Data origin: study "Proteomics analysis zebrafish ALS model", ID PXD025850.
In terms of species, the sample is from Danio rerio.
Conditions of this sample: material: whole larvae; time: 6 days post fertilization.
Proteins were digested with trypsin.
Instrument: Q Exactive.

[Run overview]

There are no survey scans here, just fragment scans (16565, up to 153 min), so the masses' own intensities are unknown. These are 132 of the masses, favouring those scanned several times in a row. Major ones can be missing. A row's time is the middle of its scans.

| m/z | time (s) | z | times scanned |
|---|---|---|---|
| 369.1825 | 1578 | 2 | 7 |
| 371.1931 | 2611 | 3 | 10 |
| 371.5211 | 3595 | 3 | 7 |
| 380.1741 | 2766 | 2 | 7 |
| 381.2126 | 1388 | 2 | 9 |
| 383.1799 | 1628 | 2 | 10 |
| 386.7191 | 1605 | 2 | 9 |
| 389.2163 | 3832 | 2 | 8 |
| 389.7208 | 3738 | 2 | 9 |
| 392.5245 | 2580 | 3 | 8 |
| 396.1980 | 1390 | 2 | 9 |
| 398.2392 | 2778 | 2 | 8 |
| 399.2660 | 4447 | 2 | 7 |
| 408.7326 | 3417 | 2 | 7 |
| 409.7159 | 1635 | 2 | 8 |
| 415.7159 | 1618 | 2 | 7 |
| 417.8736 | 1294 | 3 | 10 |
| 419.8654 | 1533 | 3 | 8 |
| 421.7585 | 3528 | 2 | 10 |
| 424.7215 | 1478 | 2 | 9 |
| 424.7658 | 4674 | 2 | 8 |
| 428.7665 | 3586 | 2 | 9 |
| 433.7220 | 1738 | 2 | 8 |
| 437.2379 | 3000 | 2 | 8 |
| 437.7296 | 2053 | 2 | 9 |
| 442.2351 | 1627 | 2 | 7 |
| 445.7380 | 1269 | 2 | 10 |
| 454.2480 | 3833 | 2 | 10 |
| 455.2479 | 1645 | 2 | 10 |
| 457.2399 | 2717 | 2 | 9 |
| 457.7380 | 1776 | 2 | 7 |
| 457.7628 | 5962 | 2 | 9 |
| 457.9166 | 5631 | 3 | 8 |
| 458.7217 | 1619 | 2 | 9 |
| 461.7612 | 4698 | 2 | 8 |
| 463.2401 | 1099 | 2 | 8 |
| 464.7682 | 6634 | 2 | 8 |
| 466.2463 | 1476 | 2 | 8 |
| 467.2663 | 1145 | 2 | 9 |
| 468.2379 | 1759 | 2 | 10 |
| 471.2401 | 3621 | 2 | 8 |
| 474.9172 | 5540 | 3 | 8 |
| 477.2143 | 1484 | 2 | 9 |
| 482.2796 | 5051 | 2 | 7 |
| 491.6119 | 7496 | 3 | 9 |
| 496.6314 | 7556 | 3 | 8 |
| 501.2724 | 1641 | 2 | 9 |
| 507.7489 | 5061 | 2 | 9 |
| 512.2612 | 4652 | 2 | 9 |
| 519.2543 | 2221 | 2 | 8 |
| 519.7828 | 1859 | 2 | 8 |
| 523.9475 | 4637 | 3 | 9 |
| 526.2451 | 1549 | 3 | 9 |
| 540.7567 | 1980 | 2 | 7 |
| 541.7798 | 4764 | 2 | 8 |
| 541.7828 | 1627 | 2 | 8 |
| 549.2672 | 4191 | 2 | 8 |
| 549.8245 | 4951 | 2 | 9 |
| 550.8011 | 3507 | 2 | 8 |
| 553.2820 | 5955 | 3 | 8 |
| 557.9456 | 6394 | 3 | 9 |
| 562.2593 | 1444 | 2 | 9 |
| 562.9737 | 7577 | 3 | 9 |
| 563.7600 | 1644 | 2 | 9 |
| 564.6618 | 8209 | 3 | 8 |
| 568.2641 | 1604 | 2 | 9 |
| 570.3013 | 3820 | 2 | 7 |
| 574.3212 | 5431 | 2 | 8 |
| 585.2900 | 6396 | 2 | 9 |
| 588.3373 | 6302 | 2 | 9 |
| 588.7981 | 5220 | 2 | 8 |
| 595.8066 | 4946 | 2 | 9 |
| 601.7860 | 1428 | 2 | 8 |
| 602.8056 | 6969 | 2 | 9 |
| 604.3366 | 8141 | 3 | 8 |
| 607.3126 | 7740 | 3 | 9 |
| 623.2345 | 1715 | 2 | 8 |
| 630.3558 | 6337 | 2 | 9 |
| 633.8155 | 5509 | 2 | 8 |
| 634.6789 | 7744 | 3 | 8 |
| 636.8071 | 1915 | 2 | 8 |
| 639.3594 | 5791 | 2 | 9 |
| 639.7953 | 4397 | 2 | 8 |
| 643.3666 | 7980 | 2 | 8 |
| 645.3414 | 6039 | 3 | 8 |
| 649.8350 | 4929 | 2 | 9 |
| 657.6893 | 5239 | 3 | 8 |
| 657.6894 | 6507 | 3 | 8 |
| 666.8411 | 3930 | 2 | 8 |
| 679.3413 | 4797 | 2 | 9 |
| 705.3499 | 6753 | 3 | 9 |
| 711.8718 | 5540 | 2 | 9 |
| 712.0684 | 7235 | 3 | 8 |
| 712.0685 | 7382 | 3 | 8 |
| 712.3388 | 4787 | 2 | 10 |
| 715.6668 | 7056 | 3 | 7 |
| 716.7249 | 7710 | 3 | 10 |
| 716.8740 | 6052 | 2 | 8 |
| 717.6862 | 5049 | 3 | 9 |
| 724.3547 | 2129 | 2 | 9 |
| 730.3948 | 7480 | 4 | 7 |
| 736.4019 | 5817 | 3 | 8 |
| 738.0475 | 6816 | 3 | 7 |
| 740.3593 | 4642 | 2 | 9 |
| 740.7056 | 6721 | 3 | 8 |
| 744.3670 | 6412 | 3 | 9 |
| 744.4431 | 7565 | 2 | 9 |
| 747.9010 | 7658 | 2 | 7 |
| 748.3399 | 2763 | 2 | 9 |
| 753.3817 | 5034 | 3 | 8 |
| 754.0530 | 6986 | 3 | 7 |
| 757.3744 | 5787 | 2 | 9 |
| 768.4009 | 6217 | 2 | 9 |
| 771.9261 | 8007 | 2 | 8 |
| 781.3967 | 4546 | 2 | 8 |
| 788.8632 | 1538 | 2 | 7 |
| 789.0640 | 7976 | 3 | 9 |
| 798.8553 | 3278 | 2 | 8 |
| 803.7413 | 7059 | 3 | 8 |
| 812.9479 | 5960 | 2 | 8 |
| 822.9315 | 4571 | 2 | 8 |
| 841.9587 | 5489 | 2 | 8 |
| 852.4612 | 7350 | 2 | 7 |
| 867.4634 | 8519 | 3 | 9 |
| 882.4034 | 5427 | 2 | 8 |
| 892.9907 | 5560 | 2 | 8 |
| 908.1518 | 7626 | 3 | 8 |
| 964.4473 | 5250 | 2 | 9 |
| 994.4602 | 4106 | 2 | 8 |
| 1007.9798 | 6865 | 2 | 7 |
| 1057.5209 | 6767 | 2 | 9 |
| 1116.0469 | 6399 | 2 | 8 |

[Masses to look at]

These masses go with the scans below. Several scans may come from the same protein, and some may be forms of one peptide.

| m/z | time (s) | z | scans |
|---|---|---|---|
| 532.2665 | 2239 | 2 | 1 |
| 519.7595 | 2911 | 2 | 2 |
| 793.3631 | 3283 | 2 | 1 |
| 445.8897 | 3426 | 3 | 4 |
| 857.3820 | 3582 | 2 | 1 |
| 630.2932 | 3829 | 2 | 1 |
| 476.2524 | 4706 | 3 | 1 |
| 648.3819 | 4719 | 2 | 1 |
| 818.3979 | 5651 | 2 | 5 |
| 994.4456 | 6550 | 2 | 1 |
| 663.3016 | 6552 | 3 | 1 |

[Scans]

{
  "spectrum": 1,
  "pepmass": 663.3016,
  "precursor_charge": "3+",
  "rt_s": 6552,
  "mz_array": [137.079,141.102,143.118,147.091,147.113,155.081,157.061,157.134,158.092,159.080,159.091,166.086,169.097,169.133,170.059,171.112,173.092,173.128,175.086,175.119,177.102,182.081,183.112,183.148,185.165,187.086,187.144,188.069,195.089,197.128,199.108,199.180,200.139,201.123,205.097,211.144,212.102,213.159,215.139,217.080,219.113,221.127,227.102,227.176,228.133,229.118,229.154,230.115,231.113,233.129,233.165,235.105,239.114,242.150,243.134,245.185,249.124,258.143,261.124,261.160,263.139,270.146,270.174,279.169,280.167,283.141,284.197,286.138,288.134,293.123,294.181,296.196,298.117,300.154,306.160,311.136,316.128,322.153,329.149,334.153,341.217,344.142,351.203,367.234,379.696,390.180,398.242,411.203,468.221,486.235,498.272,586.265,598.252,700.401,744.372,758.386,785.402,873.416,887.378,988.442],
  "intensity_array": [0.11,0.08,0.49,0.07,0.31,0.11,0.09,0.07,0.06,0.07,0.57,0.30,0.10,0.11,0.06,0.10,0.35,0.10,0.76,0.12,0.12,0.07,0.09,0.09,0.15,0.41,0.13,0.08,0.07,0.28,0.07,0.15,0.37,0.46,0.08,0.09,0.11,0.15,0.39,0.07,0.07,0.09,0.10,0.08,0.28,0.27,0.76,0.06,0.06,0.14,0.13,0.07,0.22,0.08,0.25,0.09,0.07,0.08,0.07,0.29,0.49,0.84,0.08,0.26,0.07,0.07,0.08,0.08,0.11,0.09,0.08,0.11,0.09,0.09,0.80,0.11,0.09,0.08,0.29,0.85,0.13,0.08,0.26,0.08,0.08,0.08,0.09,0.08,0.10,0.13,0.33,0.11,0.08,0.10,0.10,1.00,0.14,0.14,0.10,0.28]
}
Possible sequences:
- EWLGPC(cam)SGLDDPYFGFK, confident
Ions assigned: {"y1": 147.11, "W immonium": 159.09, "a2": 288.13, "y2": 294.18, "b2-H2O": 298.12, "b2": 316.13, "y3": 351.20, "y6++": 379.70, "b3-H2O": 411.20, "b4-H2O": 468.22, "b4": 486.24, "y4": 498.27, "y6": 758.39, "y7": 873.42, "b8": 887.38, "y8": 988.44}

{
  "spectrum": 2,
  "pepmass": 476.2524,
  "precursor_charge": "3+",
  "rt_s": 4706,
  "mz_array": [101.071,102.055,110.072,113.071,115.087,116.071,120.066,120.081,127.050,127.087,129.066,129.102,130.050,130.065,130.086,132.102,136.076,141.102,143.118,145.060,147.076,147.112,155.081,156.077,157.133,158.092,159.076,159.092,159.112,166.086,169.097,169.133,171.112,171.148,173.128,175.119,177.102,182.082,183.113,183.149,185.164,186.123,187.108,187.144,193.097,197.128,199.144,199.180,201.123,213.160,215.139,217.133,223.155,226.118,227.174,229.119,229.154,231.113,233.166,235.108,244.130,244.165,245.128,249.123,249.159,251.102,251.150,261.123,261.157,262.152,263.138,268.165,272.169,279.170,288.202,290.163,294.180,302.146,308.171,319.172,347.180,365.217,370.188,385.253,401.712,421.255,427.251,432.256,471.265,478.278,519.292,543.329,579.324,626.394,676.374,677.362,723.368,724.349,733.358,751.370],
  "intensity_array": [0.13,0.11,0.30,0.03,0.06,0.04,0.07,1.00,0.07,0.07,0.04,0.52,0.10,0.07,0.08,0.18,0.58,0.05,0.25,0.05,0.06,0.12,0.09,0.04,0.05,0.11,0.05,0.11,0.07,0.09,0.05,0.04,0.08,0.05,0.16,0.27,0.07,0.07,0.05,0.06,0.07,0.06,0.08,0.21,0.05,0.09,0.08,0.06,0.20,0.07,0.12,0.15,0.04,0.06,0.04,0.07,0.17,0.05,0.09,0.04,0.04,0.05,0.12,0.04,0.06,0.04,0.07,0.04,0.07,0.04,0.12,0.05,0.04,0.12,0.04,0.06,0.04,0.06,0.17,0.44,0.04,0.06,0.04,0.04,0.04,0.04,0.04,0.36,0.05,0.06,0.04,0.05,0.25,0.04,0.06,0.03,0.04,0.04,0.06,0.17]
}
Possible sequences:
- GLHITGDGPFLGSR, confident
Ions assigned: {"H immonium": 110.07, "F immonium": 120.08, "a2": 143.12, "y1-NH3": 158.09, "b2": 171.11, "y1": 175.12, "y2": 262.15, "b6++": 290.16, "y3-NH3": 302.15, "b3": 308.17, "y3": 319.17, "b4": 421.26, "y4": 432.26, "b6": 579.32, "y6": 676.37, "b8-H2O": 733.36, "b8": 751.37}

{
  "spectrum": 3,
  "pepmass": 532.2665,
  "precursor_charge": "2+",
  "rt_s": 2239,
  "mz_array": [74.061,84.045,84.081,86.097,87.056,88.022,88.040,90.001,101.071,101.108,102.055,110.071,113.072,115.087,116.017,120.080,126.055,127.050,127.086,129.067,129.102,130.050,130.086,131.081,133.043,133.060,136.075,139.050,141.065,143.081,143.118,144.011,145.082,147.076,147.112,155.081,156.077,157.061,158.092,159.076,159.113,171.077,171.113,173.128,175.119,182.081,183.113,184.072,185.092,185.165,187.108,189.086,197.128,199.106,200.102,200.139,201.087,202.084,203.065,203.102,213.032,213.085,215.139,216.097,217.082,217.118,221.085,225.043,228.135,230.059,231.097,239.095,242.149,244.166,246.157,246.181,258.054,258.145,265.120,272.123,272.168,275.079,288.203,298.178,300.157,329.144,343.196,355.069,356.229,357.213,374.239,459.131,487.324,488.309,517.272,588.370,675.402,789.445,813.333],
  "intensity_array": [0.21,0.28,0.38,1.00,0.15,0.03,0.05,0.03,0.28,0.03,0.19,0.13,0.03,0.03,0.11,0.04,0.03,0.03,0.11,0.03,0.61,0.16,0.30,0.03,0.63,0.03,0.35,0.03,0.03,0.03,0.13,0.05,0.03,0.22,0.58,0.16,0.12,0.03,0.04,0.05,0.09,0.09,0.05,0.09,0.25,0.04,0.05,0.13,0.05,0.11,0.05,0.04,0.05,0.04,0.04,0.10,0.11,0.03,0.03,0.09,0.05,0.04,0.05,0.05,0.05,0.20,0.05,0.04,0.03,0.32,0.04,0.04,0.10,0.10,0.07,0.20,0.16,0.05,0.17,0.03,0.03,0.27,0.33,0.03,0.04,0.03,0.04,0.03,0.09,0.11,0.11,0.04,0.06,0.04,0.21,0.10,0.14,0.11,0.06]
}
Possible sequences:
- C(cam)NNSTLQVK, fairly confident
Ions assigned: {"T immonium": 74.06, "Q-NH3 immonium": 84.05, "K-NH3 immonium": 84.08, "L/I immonium": 86.10, "N immonium": 87.06, "Q immonium": 101.07, "K immonium": 101.11, "y1-H2O": 129.10, "y1-NH3": 130.09, "a1": 133.04, "y1": 147.11, "y4++": 244.17, "y2": 246.18, "b2-NH3": 258.05, "b2": 275.08, "internal TLQ": 343.20, "y3-H2O": 356.23, "y3-NH3": 357.21, "y3": 374.24, "b4-NH3": 459.13, "y4": 487.32, "y5": 588.37, "y6": 675.40, "y7": 789.45}

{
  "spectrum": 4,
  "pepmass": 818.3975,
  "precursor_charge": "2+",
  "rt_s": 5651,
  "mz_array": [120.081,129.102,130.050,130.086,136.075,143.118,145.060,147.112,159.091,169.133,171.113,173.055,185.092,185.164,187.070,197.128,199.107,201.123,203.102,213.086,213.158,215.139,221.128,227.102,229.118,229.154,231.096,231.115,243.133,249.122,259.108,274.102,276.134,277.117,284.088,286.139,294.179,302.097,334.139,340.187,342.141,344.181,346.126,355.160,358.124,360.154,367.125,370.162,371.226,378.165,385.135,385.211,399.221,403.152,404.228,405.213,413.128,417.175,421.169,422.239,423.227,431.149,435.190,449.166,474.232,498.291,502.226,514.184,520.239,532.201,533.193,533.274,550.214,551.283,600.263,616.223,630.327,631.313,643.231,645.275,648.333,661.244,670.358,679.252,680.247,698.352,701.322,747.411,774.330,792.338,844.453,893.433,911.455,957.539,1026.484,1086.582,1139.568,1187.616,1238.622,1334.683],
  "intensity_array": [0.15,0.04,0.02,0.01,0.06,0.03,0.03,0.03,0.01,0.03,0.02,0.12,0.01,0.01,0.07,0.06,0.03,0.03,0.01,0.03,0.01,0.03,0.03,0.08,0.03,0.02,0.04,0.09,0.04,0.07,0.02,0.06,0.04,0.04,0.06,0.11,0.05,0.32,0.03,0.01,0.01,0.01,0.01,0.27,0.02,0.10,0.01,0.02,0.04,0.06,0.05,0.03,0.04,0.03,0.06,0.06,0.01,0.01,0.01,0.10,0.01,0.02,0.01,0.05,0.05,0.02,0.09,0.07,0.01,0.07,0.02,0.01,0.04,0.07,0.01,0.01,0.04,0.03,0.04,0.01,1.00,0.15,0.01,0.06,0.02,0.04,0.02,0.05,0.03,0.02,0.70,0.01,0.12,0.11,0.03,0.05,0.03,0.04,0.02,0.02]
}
Possible sequences:
- DGEFTEIPVPEQFK, confident
Ions assigned: {"F immonium": 120.08, "y1-H2O": 129.10, "y1-NH3": 130.09, "a2": 145.06, "y1": 147.11, "internal PV-CO": 169.13, "b2": 173.06, "internal GE": 187.07, "internal PV": 197.13, "internal PE-CO": 199.11, "internal TE-CO": 203.10, "internal TE-H2O": 213.09, "internal EI-CO": 215.14, "internal FT-CO": 221.13, "internal PE": 227.10, "internal TE": 231.10, "internal EI": 243.13, "internal FT": 249.12, "internal EF-H2O": 259.11, "a3": 274.10, "internal QF": 276.13, "internal EF": 277.12, "b3-H2O": 284.09, "y2": 294.18, "b3": 302.10, "internal GEF": 334.14, "internal EIP": 340.19, "internal TEI": 344.18, "internal PEQ": 355.16, "internal EFT-H2O": 360.15, "internal EFT": 378.17, "y3-H2O": 404.23, "y3-NH3": 405.21, "a4": 421.17, "y3": 422.24, "b4": 449.17, "internal PEQF": 502.23, "b5-H2O": 532.20, "y4-H2O": 533.27, "b5": 550.21, "y4": 551.28, "y5-H2O": 630.33, "y5-NH3": 631.31, "y5": 648.33, "b6-H2O": 661.24, "b6": 679.25, "internal PVPEQF": 698.35, "b7-H2O": 774.33, "b7": 792.34, "y7": 844.45, "y8": 957.54, "y9": 1086.58, "y10": 1187.62, "y11": 1334.68}

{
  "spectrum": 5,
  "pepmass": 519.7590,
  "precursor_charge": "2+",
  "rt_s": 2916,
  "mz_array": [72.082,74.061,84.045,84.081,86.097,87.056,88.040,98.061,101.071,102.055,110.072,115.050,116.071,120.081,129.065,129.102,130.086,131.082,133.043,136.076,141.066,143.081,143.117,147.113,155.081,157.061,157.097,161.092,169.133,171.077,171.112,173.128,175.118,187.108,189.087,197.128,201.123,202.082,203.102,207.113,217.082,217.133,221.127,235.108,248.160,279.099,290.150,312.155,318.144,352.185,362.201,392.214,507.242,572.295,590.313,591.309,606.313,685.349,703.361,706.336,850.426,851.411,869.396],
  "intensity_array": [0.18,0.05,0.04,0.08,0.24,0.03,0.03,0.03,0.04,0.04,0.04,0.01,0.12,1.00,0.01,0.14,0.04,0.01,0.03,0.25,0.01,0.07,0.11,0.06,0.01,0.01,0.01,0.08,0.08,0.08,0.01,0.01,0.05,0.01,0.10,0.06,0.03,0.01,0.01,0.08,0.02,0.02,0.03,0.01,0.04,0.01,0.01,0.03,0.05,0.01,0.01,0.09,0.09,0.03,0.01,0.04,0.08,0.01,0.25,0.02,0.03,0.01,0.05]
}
Possible sequences:
- STFPVDGSTK, confident
Ions assigned: {"V immonium": 72.08, "T immonium": 74.06, "K-NH3 immonium": 84.08, "D immonium": 88.04, "F immonium": 120.08, "y1-H2O": 129.10, "y1-NH3": 130.09, "y1": 147.11, "a2": 161.09, "internal PV-CO": 169.13, "b2-H2O": 171.08, "b2": 189.09, "internal PV": 197.13, "y2": 248.16, "internal PVD": 312.16, "b3-H2O": 318.14, "y7++": 352.19, "y4": 392.21, "y5": 507.24, "y6": 606.31, "y7-H2O": 685.35, "y7": 703.36, "y8": 850.43}

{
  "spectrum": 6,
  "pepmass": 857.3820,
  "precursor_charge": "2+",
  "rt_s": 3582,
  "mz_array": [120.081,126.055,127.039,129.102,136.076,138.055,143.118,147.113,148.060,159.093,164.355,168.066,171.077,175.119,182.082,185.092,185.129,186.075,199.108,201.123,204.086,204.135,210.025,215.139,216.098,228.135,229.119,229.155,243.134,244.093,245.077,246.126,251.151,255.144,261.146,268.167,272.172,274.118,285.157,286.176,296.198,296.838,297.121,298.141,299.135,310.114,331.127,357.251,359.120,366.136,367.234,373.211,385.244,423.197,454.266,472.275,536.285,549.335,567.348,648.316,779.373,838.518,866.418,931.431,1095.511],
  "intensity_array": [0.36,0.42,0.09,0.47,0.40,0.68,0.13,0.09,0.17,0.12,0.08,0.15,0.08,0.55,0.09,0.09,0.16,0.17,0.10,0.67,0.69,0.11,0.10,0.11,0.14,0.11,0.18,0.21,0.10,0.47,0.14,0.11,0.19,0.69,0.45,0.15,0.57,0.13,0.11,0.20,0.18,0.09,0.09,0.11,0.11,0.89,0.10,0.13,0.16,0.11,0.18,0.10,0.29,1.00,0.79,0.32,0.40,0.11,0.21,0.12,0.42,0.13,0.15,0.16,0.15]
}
Possible sequences:
- DGHIINESTQNEDLE, confident
Ions assigned: {"y1": 148.06, "y2-H2O": 243.13, "y2": 261.15, "b3": 310.11, "internal NES": 331.13, "internal NED": 359.12, "b4": 423.20, "b5": 536.29, "b7": 779.37, "b10": 1095.51}

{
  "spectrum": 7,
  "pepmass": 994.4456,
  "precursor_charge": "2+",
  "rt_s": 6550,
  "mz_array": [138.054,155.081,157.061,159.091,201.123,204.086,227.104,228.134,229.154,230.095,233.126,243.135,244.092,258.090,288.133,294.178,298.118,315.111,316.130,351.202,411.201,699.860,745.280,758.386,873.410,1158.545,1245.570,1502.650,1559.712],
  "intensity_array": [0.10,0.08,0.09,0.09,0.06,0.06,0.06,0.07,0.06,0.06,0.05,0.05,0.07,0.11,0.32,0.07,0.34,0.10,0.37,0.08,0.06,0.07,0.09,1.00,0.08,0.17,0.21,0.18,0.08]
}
The same neutral mass as scan 1, at another charge and at about the same time. Shared peaks include that scan's b2, y2, y3, y6 and y7.
Possible sequences:
- EWLGPC(cam)SGLDDPYFGFK, confident
Ions assigned: {"internal GP": 155.08, "W immonium": 159.09, "internal PC(cam)-CO": 230.10, "internal PC(cam)": 258.09, "a2": 288.13, "y2": 294.18, "b2-H2O": 298.12, "internal GPC(cam)": 315.11, "b2": 316.13, "y3": 351.20, "b3-H2O": 411.20, "y6": 758.39, "y7": 873.41, "y10": 1158.55, "y11": 1245.57, "y13": 1502.65, "y14": 1559.71}

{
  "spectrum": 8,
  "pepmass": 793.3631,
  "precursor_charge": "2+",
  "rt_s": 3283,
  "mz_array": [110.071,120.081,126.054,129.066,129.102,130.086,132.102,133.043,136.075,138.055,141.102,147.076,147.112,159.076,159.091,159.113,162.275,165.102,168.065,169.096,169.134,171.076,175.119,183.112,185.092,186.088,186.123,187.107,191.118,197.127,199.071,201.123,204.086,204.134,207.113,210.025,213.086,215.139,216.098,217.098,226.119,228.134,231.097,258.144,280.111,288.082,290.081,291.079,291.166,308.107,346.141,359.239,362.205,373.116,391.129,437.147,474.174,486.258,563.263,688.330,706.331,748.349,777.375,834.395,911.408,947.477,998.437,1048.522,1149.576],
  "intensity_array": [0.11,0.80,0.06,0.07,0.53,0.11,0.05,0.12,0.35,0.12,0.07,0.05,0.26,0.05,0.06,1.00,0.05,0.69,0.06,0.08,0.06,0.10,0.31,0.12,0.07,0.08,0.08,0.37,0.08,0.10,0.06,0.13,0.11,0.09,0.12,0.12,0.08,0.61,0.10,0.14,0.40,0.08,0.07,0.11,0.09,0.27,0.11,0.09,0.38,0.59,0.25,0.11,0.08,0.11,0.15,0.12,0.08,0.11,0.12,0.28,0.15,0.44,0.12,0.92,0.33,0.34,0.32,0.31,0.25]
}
Possible sequences:
- FC(cam)ETTIGATNEASGK, confident
Ions assigned: {"F immonium": 120.08, "y1-H2O": 129.10, "y1-NH3": 130.09, "C(cam) immonium": 133.04, "y1": 147.11, "y2-H2O": 186.12, "y2-NH3": 187.11, "y2": 204.13, "internal ASG": 216.10, "a2": 280.11, "y3": 291.17, "b2": 308.11, "y4": 362.21, "internal C(cam)ET-H2O": 373.12, "internal C(cam)ET": 391.13, "b3": 437.15, "y7-H2O": 688.33, "y7": 706.33, "y8": 777.38, "y9": 834.40, "y10": 947.48, "y11": 1048.52, "y12": 1149.58}

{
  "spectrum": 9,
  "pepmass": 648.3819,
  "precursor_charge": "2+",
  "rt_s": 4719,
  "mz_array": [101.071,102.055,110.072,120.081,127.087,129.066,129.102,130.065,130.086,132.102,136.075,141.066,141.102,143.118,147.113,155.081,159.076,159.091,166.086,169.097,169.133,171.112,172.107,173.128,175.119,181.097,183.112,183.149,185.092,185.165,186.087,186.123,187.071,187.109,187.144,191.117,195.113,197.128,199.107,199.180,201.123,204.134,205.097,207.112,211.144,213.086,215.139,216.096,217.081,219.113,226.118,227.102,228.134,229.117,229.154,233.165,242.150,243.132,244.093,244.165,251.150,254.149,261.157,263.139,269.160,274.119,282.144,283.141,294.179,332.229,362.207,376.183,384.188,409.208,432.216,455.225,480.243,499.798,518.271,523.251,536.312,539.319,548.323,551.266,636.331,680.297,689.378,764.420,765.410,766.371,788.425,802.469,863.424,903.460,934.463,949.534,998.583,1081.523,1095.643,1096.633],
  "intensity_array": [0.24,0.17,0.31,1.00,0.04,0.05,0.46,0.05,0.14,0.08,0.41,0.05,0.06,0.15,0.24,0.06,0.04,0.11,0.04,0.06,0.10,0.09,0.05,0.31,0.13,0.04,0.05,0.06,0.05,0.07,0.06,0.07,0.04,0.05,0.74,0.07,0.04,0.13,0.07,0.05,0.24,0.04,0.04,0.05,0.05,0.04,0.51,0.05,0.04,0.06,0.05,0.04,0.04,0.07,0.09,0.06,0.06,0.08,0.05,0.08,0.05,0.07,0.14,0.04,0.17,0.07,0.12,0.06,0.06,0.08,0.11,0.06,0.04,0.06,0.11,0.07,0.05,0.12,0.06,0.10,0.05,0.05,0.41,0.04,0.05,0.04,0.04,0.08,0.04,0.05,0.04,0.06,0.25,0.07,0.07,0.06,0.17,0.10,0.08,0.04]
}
Possible sequences:
- SLPPVLELDGKK, confident
Ions assigned: {"E immonium": 102.06, "y1-H2O": 129.10, "y1-NH3": 130.09, "y1": 147.11, "a2": 173.13, "b2-H2O": 183.11, "b2": 201.12, "y3": 332.23, "y9++": 499.80, "y10-H2O++": 539.32, "y10++": 548.32, "y6": 689.38, "y7": 802.47, "y9": 998.58, "y10": 1095.64}

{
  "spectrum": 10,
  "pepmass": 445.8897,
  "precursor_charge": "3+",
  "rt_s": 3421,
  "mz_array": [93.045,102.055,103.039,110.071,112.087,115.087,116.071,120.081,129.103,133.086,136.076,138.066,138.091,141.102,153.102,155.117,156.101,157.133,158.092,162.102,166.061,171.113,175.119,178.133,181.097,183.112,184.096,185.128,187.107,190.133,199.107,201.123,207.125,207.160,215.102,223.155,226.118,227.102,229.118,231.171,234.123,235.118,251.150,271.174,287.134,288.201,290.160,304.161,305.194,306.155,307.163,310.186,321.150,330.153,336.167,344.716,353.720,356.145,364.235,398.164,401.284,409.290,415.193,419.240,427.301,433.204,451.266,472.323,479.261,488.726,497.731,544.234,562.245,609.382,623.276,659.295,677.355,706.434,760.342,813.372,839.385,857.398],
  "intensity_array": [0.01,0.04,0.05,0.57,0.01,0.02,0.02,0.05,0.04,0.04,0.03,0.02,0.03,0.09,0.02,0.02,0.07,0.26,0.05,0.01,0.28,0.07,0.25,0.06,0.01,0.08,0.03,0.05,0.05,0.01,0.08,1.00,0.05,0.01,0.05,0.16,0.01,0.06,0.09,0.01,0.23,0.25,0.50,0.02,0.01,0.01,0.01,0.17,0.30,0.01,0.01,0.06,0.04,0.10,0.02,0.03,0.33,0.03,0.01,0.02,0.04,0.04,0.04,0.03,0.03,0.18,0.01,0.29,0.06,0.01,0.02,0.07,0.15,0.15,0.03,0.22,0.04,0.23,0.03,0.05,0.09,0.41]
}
Possible sequences:
- DLLHPTPEEER, confident
Ions assigned: {"E immonium": 102.06, "H immonium": 110.07, "R-NH3 immonium": 112.09, "y1-NH3": 158.09, "internal PT-CO": 171.11, "y1": 175.12, "internal PT-H2O": 181.10, "internal PT": 199.11, "a2": 201.12, "internal HP-CO": 207.13, "internal LH-CO": 223.16, "internal PE": 227.10, "b2": 229.12, "internal HP": 235.12, "internal LH": 251.15, "y2-NH3": 287.13, "y2": 304.16, "y5-H2O++": 321.15, "y5++": 330.15, "internal HPT": 336.17, "internal PEE": 356.15, "internal LLH": 364.24, "y3-H2O": 415.19, "y3": 433.20, "a4": 451.27, "b4": 479.26, "y8-H2O++": 488.73, "y8++": 497.73, "y4-H2O": 544.23, "y4": 562.25, "y5": 659.30, "b6": 677.36, "y6": 760.34, "y7-H2O": 839.39, "y7": 857.40}

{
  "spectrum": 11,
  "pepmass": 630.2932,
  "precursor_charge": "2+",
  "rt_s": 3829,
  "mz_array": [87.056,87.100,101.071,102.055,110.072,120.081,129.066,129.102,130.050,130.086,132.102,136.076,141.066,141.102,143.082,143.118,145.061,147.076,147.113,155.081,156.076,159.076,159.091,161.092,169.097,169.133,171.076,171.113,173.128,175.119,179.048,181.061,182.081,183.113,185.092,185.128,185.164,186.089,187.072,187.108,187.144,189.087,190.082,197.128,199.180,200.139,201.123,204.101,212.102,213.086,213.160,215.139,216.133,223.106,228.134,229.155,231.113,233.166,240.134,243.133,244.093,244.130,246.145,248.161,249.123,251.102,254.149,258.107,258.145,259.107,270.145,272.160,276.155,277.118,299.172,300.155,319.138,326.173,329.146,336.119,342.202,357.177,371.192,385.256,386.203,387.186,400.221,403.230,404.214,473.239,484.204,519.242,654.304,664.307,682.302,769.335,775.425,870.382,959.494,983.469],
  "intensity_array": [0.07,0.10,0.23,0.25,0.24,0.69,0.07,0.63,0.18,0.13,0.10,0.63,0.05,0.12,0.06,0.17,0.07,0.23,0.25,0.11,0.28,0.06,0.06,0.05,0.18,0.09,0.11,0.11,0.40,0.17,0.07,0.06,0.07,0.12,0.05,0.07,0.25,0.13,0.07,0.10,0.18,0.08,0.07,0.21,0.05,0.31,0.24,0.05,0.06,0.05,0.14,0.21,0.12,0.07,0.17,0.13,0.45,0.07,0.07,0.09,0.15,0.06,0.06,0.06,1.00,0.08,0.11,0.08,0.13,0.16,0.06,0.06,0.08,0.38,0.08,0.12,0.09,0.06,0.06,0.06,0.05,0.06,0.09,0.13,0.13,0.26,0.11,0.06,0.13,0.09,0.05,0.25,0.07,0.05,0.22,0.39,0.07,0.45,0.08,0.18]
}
Possible sequences:
- EFLTSYDQEK, confident
Ions assigned: {"Q immonium": 101.07, "a1": 102.06, "F immonium": 120.08, "y1-H2O": 129.10, "y1-NH3": 130.09, "Y immonium": 136.08, "y1": 147.11, "a2": 249.12, "y2-H2O": 258.15, "b2-H2O": 259.11, "y2": 276.16, "b2": 277.12, "y3-H2O": 386.20, "y3-NH3": 387.19, "y3": 404.21, "b4-H2O": 473.24, "y4": 519.24, "y5": 682.30, "y6": 769.34, "y7": 870.38, "y8": 983.47}

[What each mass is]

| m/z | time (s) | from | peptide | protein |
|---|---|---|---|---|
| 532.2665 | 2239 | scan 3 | C(cam)NNSTLQVK | cap1 |
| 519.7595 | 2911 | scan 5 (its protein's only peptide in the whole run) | STFPVDGSTK | si:dkey-9l20.3 (rests on one peptide) |
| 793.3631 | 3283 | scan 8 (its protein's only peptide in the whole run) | FC(cam)ETTIGATNEASGK | gpd1c (rests on one peptide) |
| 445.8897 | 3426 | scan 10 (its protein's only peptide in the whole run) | DLLHPTPEEER | rps27.1 (rests on one peptide) |
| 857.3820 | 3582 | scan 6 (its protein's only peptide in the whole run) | DGHIINESTQNEDLE | vim (rests on one peptide) |
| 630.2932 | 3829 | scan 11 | EFLTSYDQEK | atp1b1b |
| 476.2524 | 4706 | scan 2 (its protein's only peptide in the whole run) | GLHITGDGPFLGSR | acsl6 (rests on one peptide) |
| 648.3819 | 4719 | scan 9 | SLPPVLELDGKK | cap1 |
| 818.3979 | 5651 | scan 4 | DGEFTEIPVPEQFK | cap1 |
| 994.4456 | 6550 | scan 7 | EWLGPC(cam)SGLDDPYFGFK | atp1b1b |
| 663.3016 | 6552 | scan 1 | EWLGPC(cam)SGLDDPYFGFK | atp1b1b |

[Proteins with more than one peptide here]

- Scans 1, 7 and 11: 2 peptides of Sodium/potassium-transporting ATPase subunit beta (atp1b1b, Q9DEY4). These scans cover residues 106-115 and 153-169 of its 302 residues.
- Scans 3, 4 and 9: 3 peptides of Adenylyl cyclase-associated protein (cap1, Q6YBS2). These scans cover residues 305-316, 344-352 and 433-446 of its 463 residues.